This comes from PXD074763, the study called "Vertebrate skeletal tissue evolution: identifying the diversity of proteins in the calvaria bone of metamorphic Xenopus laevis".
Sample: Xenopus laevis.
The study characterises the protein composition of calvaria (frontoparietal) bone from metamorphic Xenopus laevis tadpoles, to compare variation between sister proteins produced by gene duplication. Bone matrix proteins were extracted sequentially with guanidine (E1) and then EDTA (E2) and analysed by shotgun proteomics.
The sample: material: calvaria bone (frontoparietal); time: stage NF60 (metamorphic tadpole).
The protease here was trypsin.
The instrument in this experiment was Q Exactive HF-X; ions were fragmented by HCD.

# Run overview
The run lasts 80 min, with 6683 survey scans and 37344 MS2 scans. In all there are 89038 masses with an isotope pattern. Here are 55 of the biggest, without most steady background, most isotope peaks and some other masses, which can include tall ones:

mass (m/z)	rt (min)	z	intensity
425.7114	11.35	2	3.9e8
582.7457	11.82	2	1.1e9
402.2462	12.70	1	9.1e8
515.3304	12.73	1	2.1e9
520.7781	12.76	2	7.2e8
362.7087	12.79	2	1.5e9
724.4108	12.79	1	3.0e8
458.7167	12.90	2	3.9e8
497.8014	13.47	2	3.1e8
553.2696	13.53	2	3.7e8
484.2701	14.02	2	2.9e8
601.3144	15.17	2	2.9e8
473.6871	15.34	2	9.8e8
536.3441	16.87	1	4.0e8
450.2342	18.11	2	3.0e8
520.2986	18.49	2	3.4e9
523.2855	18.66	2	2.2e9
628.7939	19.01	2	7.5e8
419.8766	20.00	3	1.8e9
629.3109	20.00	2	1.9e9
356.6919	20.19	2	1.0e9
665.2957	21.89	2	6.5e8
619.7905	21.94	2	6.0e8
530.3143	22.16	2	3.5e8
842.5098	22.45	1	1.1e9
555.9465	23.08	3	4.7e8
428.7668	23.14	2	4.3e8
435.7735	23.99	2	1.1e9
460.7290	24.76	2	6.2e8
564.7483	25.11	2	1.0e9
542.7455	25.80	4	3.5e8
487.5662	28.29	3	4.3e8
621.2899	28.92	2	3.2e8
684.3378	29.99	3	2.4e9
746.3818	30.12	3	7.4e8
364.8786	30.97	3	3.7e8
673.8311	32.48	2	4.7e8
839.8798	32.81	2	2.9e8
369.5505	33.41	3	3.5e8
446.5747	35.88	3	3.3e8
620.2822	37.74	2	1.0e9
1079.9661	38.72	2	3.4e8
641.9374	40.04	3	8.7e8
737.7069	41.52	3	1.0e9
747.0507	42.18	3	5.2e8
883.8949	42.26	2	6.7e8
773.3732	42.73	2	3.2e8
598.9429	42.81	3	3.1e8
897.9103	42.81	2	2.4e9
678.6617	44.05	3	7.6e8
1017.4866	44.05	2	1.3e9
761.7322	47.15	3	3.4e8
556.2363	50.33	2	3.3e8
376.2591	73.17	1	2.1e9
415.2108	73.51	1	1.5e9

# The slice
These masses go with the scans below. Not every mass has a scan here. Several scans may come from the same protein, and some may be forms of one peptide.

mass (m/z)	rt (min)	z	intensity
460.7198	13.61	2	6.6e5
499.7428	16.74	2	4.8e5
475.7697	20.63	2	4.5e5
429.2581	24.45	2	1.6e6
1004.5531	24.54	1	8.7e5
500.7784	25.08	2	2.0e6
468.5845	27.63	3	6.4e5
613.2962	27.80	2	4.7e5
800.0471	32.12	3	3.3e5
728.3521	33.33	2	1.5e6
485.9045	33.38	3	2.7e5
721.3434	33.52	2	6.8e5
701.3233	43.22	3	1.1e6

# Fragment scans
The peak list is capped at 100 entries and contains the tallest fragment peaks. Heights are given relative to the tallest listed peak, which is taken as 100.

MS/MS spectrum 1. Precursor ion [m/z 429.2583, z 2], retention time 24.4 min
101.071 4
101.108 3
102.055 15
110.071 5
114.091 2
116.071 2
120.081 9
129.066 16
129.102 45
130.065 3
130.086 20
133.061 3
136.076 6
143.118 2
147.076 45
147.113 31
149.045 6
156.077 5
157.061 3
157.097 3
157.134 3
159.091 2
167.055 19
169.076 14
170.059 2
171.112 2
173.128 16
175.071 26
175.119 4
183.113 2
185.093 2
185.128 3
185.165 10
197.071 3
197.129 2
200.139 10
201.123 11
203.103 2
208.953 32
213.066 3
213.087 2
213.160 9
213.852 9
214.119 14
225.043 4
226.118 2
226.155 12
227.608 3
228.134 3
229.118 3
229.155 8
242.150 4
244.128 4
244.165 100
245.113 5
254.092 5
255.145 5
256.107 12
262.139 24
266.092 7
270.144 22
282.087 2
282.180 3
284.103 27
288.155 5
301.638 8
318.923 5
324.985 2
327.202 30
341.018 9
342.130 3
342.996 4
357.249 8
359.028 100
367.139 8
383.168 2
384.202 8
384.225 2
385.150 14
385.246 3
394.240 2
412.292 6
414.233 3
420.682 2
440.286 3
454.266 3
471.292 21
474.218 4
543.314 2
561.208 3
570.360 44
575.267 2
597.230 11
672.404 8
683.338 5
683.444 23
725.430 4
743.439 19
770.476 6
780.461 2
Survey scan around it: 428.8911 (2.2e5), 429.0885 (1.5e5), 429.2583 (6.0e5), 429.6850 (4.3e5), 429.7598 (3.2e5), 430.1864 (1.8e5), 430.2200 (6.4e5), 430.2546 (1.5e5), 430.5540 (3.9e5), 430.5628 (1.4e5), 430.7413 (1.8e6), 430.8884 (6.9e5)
Labelled peaks: 101.108 is immonium K; 129.102 is y(1)-H2O; 130.086 is y(1)-NH3; 147.076 is a(2); 147.113 is y(1); 157.061 is b(2)-H2O; 175.071 is b(2); 226.155 is y(2)-H2O; 244.165 is y(2); 270.144 is b(3)-H2O; 288.155 is b(3); 327.202 is int LVN; 357.249 is y(3); 414.233 is int SLVN; 440.286 is int LVNI; 454.266 is y(4)-NH3; 471.292 is y(4); 570.360 is y(5); 683.444 is y(6); 770.476 is y(7)
What it could be: {"SSLVNIPK": 0.99}

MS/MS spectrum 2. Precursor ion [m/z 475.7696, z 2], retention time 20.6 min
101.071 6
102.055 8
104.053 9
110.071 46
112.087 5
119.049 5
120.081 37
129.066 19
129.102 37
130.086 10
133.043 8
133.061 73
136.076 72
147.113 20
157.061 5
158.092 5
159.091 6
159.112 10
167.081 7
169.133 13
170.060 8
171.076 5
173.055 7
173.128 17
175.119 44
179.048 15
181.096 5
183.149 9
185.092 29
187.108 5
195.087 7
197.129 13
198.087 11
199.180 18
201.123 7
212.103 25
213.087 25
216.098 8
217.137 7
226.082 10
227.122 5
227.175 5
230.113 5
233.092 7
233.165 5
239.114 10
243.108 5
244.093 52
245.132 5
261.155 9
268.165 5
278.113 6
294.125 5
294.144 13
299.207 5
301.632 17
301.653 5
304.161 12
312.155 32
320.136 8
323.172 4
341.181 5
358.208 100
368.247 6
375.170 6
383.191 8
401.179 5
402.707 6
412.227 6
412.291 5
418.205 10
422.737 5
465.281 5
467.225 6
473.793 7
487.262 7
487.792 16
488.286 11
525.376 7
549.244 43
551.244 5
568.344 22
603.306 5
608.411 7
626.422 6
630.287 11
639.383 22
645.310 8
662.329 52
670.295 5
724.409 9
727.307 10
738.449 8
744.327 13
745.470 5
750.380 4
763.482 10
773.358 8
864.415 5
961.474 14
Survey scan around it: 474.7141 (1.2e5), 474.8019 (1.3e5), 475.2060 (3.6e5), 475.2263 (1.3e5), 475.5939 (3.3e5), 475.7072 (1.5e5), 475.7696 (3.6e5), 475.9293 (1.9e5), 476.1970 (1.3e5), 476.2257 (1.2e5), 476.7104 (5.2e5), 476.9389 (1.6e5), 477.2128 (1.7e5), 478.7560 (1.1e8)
Labelled peaks: 129.102 is y(1)-H2O; 130.086 is y(1)-NH3; 147.113 is y(1); 185.092 is a(2); 213.087 is b(2); 261.155 is y(2); 268.165 is int PVA; 294.144 is b(3)-H2O; 312.155 is b(3); 341.181 is y(3)-NH3; 358.208 is y(3); 383.191 is b(4); 568.344 is y(5); 639.383 is y(6); 738.449 is y(7)
What it could be: {"DPVAPIPNK": 0.99}

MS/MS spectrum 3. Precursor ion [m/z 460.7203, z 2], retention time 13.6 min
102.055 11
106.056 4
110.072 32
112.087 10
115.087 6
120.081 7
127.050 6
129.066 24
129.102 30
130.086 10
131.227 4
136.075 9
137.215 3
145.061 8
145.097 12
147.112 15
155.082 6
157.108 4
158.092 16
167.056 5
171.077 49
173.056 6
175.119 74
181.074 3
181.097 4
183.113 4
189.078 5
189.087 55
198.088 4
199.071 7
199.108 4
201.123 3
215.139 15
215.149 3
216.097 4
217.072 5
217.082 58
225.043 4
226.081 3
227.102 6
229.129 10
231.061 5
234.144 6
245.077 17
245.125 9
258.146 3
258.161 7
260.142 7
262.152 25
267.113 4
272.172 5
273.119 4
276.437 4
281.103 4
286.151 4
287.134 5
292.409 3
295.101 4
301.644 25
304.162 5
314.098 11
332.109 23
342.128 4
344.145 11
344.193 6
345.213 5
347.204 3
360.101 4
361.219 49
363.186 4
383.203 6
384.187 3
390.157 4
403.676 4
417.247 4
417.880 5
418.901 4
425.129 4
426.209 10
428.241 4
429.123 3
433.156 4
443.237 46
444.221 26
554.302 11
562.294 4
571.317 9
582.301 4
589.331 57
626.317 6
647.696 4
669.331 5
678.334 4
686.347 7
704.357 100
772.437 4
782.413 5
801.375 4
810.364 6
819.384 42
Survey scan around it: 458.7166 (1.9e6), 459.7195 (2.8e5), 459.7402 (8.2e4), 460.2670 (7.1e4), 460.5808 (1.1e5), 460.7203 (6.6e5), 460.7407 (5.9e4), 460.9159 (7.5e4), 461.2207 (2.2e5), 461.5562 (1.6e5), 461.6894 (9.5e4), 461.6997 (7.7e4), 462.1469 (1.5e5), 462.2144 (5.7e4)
Labelled peaks: 102.055 is immonium E; 112.087 is immonium R-NH3; 157.108 is y(1)-H2O; 158.092 is y(1)-NH3; 175.119 is y(1); 189.087 is a(2); 199.071 is b(2)-H2O; 217.082 is b(2); 231.061 is int DD; 245.077 is int DE; 245.125 is y(2)-NH3; 262.152 is y(2); 314.098 is b(3)-H2O; 332.109 is b(3); 344.145 is int DEV; 344.193 is y(3)-NH3; 360.101 is int DDE; 361.219 is y(3); 571.317 is y(5)-H2O; 589.331 is y(5); 686.347 is y(6)-H2O; 704.357 is y(6); 801.375 is y(7)-H2O; 819.384 is y(7)
What it could be: {"TDDEVVSR": 0.99}

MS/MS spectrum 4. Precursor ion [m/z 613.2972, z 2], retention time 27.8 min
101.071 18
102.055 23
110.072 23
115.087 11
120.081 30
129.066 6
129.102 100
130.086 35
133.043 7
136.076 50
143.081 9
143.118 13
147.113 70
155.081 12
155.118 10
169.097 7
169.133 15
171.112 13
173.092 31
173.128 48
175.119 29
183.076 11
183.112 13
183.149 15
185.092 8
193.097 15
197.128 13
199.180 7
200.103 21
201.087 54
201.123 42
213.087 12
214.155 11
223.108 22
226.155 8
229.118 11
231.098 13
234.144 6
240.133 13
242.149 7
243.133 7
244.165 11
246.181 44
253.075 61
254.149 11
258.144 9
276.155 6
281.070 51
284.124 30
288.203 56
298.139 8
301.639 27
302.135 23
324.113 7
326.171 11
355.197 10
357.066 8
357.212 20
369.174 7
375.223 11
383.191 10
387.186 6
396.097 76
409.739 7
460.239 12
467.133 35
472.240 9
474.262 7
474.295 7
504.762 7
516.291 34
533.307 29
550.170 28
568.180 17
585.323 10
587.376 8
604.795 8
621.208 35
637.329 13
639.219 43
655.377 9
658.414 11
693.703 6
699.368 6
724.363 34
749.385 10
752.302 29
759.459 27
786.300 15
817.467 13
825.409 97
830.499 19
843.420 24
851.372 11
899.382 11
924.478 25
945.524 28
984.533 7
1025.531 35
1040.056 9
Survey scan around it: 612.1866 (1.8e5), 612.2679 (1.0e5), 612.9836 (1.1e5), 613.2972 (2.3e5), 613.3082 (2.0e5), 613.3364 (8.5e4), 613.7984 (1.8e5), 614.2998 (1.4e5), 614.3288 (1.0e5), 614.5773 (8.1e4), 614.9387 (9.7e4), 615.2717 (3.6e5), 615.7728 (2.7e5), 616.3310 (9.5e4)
Labelled peaks: 102.055 is immonium E; 110.072 is immonium H; 129.102 is y(1)-H2O; 130.086 is y(1)-NH3; 147.113 is y(1); 246.181 is y(2); 253.075 is a(2); 281.070 is b(2); 357.212 is y(3)-H2O; 375.223 is y(3); 396.097 is b(3); 467.133 is b(4); 474.295 is y(4); 550.170 is b(5)-H2O; 568.180 is b(5); 587.376 is y(5); 621.208 is b(6)-H2O; 639.219 is b(6); 658.414 is y(6); 752.302 is b(7); 759.459 is y(7); 830.499 is y(8); 851.372 is b(8); 945.524 is y(9)
What it could be: {"C[+39.9949]HDATAIVEVK": 0.75, "something else": 0.25}

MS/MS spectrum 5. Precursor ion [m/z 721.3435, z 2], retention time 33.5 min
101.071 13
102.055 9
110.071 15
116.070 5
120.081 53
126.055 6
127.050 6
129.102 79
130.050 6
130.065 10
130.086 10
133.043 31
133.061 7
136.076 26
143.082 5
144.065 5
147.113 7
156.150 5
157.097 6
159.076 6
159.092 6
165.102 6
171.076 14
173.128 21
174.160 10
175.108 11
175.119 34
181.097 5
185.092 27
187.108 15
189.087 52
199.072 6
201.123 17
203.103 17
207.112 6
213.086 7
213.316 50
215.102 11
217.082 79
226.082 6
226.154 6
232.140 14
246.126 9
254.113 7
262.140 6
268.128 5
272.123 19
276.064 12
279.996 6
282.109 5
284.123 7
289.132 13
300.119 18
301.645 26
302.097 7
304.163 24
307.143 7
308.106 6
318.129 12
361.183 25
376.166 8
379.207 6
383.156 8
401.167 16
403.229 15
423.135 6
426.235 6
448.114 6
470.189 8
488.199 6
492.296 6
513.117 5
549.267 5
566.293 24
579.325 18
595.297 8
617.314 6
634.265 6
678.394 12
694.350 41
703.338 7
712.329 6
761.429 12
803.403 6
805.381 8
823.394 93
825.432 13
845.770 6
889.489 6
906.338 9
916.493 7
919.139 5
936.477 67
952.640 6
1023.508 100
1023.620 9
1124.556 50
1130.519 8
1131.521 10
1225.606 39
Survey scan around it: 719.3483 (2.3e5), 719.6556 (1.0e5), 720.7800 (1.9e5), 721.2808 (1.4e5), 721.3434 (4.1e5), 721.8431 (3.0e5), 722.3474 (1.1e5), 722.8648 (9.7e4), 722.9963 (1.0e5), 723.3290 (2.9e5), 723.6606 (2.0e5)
Labelled peaks: 101.071 is immonium Q; 102.055 is immonium E; 136.076 is immonium Y; 173.128 is int SL-CO; 175.108 is int TT-CO; 175.119 is y(1); 185.092 is int TT-H2O; 189.087 is a(2); 199.072 is b(2)-H2O; 201.123 is int SL; 203.103 is int TT; 217.082 is b(2); 300.119 is b(3)-H2O; 304.163 is y(2); 318.129 is b(3); 401.167 is b(4)-H2O; 403.229 is y(3); 488.199 is b(5)-H2O; 549.267 is y(4)-NH3; 566.293 is y(4); 694.350 is y(5); 805.381 is y(6)-H2O; 823.394 is y(6); 936.477 is y(7); 1023.508 is y(8); 1124.556 is y(9); 1225.606 is y(10)
What it could be: {"SETTSLEQYVER": 0.99}

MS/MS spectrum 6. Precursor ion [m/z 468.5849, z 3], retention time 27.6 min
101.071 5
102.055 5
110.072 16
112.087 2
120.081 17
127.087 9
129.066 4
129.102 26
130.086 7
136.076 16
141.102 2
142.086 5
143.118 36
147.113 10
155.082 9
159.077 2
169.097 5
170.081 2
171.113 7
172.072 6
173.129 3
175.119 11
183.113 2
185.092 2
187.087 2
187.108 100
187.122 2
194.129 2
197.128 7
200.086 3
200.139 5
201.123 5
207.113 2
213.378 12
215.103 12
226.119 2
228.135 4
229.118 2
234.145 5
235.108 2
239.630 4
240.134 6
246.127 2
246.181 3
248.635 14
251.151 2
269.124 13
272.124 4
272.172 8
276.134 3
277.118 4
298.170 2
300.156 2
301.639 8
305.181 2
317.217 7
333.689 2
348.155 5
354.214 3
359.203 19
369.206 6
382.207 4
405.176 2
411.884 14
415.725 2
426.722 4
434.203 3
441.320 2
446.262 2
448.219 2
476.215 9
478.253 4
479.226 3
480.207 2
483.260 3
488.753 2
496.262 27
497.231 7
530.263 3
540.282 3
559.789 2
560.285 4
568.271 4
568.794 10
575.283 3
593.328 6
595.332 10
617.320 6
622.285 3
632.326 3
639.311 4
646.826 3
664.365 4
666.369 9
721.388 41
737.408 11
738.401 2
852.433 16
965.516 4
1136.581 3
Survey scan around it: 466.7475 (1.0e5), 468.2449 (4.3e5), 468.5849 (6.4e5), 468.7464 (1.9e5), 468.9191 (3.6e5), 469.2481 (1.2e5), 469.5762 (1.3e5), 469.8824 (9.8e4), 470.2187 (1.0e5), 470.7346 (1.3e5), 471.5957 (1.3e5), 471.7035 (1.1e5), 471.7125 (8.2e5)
Labelled peaks: 110.072 is immonium H; 112.087 is immonium R-NH3; 143.118 is a(2); 171.113 is b(2); 175.119 is y(1); 239.630 is y(4)-H2O 2+; 248.635 is y(4) 2+; 269.124 is int PGN; 272.172 is y(2); 298.170 is y(5) 2+; 300.156 is int LDA; 333.689 is y(6) 2+; 359.203 is y(3); 369.206 is y(7) 2+; 382.207 is int LPGN; 411.884 is y(12) 3+; 426.722 is y(8) 2+; 478.253 is y(4)-H2O; 483.260 is y(9) 2+; 496.262 is y(4); 540.282 is y(10) 2+; 559.789 is y(11)-H2O 2+; 560.285 is y(11)-NH3 2+; 568.271 is int PGNLDA; 568.794 is y(11) 2+; 595.332 is y(5); 617.320 is y(12) 2+; 666.369 is y(6); 737.408 is y(7); 852.433 is y(8); 965.516 is y(9); 1136.581 is y(11)
What it could be: {"GLPGNLDAAVHSPR": 0.99}
Apparently also in the isolation window: DVGAFEAVK (2+, m/z 468.25): 147.113 is y(1); 215.103 is b(2); 246.181 is y(2); 272.124 is b(3); 317.217 is y(3); 446.262 is y(4); 593.328 is y(5); 664.365 is y(6); 721.388 is y(7)

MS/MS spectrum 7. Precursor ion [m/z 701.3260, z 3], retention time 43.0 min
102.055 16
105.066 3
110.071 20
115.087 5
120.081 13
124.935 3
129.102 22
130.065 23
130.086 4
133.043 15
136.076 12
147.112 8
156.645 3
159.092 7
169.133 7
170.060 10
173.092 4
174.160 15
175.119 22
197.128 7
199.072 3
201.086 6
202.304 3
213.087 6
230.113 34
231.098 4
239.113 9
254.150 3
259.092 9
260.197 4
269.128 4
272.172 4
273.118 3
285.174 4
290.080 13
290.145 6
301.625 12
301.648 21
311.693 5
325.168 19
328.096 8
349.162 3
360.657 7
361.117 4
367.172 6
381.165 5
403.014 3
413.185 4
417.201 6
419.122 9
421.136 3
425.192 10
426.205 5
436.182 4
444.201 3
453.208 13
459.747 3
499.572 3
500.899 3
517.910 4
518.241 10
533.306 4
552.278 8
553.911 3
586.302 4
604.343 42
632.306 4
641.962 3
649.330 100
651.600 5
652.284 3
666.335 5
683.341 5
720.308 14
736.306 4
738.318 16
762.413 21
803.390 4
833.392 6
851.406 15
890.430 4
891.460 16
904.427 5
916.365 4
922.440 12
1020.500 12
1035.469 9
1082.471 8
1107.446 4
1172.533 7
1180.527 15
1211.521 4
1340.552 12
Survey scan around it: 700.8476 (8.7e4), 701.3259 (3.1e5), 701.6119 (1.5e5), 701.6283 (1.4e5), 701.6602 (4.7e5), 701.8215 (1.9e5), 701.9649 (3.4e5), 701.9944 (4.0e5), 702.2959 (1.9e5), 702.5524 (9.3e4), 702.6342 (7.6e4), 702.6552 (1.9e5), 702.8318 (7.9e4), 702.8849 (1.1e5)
Labelled peaks: 102.055 is immonium E; 110.071 is immonium H; 133.043 is immonium C(cam); 136.076 is immonium Y; 159.092 is immonium W; 169.133 is int PV-CO; 175.119 is y(1); 197.128 is int PV; 231.098 is int EE-CO; 239.113 is b(2); 259.092 is int EE; 273.118 is y(2)-NH3; 290.080 is int C[+57.0215]E; 290.145 is y(2); 325.168 is y(5) 2+; 360.657 is b(6)-H2O 2+; 361.117 is int AC[+57.0215]E; 413.185 is int WPE; 417.201 is b(7)-H2O 2+; 419.122 is int C[+57.0215]EE; 425.192 is b(3); 426.205 is b(7) 2+; 436.182 is y(3)-NH3; 453.208 is y(3); 552.278 is y(4); 632.306 is y(5)-NH3; 649.330 is y(5); 720.308 is b(6)-H2O; 738.318 is b(6); 762.413 is y(6); 833.392 is b(7)-H2O; 851.406 is b(7); 891.460 is y(7); 904.427 is b(8)-H2O; 922.440 is b(8); 1020.500 is y(8); 1082.471 is b(9); 1180.527 is y(9); 1211.521 is b(10); 1340.552 is b(11)
What it could be: {"HTWPESLAC[+57.0215]EELPVYDR": 0.99}

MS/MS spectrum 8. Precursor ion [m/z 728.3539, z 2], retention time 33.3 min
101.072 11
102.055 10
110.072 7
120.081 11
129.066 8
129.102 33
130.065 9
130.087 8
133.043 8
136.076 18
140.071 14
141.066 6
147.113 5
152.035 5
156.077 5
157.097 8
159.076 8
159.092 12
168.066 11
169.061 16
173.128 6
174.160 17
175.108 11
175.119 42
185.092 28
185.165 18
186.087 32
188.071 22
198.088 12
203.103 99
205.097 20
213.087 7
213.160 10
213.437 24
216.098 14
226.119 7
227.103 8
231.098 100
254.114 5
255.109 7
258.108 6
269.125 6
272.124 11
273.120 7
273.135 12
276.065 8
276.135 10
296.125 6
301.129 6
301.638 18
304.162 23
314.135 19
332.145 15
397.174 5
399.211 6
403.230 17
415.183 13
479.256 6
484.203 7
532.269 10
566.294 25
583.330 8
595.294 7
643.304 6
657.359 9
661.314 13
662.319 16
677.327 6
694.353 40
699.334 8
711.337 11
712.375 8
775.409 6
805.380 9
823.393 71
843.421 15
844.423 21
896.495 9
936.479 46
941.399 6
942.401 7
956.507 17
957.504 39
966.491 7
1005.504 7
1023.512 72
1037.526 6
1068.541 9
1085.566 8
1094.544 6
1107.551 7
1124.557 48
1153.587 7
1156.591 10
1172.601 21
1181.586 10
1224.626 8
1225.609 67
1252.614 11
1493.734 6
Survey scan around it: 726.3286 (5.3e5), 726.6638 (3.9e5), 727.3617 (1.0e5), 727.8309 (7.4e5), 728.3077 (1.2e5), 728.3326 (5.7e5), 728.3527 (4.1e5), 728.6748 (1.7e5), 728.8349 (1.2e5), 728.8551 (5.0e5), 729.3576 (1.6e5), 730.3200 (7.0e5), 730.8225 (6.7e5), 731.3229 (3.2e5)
Labelled peaks: 101.072 is immonium Q; 102.055 is immonium E; 136.076 is immonium Y; 175.119 is y(1); 203.103 is a(2); 213.087 is b(2)-H2O; 231.098 is b(2); 258.108 is int EQ; 304.162 is y(2); 314.135 is b(3)-H2O; 332.145 is b(3); 403.230 is y(3); 415.183 is b(4)-H2O; 566.294 is y(4); 677.327 is y(5)-NH3; 694.353 is y(5); 805.380 is y(6)-H2O; 823.393 is y(6); 936.479 is y(7); 1005.504 is y(8)-H2O; 1023.512 is y(8); 1124.557 is y(9); 1225.609 is y(10)
What it could be: {"TETTSLEQYVER": 0.99}

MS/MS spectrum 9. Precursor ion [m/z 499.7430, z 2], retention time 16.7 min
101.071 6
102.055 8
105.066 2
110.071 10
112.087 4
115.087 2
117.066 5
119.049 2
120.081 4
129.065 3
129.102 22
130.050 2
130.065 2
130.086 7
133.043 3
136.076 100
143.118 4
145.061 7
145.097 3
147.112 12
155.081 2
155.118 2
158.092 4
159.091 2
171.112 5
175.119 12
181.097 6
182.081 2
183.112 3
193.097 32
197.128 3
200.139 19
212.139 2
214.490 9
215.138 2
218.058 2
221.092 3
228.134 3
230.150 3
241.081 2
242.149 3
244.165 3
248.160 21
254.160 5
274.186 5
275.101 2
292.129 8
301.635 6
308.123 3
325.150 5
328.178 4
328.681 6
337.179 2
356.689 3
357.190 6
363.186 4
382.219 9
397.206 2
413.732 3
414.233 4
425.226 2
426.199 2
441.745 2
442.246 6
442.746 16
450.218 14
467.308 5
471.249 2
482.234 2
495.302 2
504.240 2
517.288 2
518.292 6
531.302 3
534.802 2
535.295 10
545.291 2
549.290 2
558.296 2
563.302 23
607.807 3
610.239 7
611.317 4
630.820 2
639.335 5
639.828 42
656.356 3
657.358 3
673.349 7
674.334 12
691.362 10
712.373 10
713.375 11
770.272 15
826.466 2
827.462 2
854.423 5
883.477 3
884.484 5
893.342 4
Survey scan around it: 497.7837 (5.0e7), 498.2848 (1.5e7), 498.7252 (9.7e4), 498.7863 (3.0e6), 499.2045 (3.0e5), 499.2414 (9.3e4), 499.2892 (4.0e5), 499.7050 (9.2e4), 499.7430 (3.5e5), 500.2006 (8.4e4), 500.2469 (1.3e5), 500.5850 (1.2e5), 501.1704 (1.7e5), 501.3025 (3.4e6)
Labelled peaks: 101.071 is immonium Q; 117.066 is a(2); 129.102 is y(1)-H2O; 130.086 is y(1)-NH3; 136.076 is immonium Y; 145.061 is b(2); 147.112 is y(1); 230.150 is y(2)-H2O; 248.160 is y(2); 308.123 is b(3); 337.179 is y(6)-H2O 2+; 363.186 is y(3); 450.218 is y(4); 545.291 is y(5)-H2O; 563.302 is y(5); 673.349 is y(6)-H2O; 674.334 is y(6)-NH3; 691.362 is y(6); 854.423 is y(7)
What it could be: {"SGYQLSDTK": 0.99}

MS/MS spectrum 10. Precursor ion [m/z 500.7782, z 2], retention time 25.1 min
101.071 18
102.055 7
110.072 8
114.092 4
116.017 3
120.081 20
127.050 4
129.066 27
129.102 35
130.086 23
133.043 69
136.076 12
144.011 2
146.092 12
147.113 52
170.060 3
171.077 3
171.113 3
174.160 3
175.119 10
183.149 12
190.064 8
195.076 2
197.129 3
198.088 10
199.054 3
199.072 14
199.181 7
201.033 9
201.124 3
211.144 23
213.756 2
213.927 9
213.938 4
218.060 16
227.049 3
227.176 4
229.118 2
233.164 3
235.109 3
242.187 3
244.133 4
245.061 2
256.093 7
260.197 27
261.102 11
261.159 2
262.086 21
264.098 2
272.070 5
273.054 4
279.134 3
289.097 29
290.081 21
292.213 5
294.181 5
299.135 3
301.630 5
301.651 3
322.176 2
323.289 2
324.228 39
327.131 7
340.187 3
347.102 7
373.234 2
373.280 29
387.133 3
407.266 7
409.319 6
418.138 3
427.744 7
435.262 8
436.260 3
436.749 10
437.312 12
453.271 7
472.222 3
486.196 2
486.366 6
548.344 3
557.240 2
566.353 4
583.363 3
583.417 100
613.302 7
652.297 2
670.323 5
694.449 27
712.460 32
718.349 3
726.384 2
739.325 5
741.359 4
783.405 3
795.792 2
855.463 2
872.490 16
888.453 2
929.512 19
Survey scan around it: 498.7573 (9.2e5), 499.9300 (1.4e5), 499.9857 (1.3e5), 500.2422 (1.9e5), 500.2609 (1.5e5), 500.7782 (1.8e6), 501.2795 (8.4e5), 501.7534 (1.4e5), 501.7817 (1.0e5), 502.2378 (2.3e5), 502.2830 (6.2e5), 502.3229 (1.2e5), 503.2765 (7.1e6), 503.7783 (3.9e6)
Labelled peaks: 101.071 is a(2); 102.055 is immonium E; 129.066 is b(2); 129.102 is y(1)-H2O; 130.086 is y(1)-NH3; 133.043 is immonium C(cam); 147.113 is y(1); 183.149 is int PI-CO; 190.064 is int GC[+57.0215]-CO; 199.181 is int IL-CO; 211.144 is int PI; 218.060 is int GC[+57.0215]; 227.176 is int IL; 242.187 is y(2)-H2O; 260.197 is y(2); 261.102 is a(3); 262.086 is int C[+57.0215]E-CO; 272.070 is int C[+57.0215]E-H2O; 289.097 is b(3); 290.081 is int C[+57.0215]E; 292.213 is y(5) 2+; 322.176 is int EPI-H2O; 324.228 is int PIL; 340.187 is int EPI; 347.102 is int GC[+57.0215]E; 373.280 is y(3); 387.133 is int C[+57.0215]EP; 418.138 is b(4); 427.744 is y(7)-H2O 2+; 436.749 is y(7) 2+; 437.312 is int PILI; 453.271 is int EPIL; 486.366 is y(4); 583.417 is y(5); 694.449 is y(6)-H2O; 712.460 is y(6); 741.359 is b(7); 855.463 is y(7)-NH3; 872.490 is y(7); 929.512 is y(8)
What it could be: {"AGC[+57.0215]EPILIK": 0.99}

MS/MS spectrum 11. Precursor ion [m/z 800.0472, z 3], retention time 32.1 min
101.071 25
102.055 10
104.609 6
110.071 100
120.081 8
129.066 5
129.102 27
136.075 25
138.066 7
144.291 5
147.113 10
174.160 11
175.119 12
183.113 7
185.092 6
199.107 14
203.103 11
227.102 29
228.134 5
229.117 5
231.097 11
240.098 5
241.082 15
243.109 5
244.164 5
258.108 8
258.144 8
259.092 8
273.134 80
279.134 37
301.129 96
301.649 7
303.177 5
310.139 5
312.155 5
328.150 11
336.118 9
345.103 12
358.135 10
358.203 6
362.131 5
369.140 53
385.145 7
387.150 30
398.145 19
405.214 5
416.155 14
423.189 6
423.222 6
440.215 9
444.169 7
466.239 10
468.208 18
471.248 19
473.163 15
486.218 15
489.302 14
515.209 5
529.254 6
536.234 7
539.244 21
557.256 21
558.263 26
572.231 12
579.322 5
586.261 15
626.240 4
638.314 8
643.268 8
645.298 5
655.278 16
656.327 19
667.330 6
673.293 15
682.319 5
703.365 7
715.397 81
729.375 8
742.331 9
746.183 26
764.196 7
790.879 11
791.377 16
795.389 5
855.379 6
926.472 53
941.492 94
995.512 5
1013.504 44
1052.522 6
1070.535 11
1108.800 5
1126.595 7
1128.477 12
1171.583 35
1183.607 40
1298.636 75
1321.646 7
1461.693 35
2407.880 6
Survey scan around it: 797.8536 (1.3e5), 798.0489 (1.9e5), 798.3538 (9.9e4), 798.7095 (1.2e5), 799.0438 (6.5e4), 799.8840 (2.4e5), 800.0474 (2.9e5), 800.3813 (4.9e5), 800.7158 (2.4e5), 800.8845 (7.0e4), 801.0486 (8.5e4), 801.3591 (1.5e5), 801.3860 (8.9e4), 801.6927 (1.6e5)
Labelled peaks: 101.071 is immonium Q; 102.055 is a(1); 129.102 is y(1)-H2O; 147.113 is y(1); 231.097 is a(2); 241.082 is b(2)-H2O; 258.144 is y(2)-NH3; 259.092 is b(2); 310.139 is int TEP-H2O; 328.150 is int TEP; 345.103 is int DDN; 358.135 is int DNQ; 358.203 is y(6) 2+; 369.140 is b(3)-H2O; 387.150 is b(3); 444.169 is int VDDN; 468.208 is b(4)-H2O; 471.248 is y(8) 2+; 473.163 is int DDNQ; 486.218 is b(4); 489.302 is y(4); 539.244 is b(5)-H2O; 557.256 is b(5); 638.314 is b(6)-H2O; 656.327 is b(6); 667.330 is int PEPETL; 715.397 is y(6); 941.492 is y(8); 1052.522 is y(9)-H2O; 1070.535 is y(9); 1128.477 is b(10); 1171.583 is y(10)
What it could be: {"EEQVAVDDNQVTEPEPETLQK": 0.99}

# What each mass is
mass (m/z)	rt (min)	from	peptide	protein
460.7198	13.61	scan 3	TDDEVVSR	Endoplasmin (A0A974DD77)
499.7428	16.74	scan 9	SGYQLSDTK	Endoplasmin (A0A974DD77)
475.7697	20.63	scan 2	DPVAPIPNK	frzb.L
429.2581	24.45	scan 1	SSLVNIPK	frzb.L
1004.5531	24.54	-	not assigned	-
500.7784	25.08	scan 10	AGC[+57.0215]EPILIK	frzb.L
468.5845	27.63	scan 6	GLPGNLDAAVHSPR	mmp19.L
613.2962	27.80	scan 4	C[+39.9949]HDATAIVEVK (uncertain)	frzb.L, if the peptide is right
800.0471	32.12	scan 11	EEQVAVDDNQVTEPEPETLQK	Aspartyl/asparaginyl beta-hydroxylase (A0A974CP90)
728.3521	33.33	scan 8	TETTSLEQYVER	Endoplasmin (A0A974DD77)
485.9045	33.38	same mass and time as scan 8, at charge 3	TETTSLEQYVER	Endoplasmin (A0A974DD77)
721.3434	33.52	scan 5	SETTSLEQYVER	a variant or close relative of Endoplasmin (A0A974DD77)
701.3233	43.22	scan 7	HTWPESLAC[+57.0215]EELPVYDR	frzb.L

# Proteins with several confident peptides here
- Scans 1, 2, 7 and 10: 4 peptides of Secreted frizzled-related protein 3 (frzb.L, P79993). These scans cover residues 113-121, 124-140, 226-233 and 302-310 of its 319 residues. Scan 4 may belong here too.
- Scans 3, 5, 8 and 9: 4 peptides of Endoplasmin (XELAEV_18017384mg, A0A974DD77) or of its close relatives.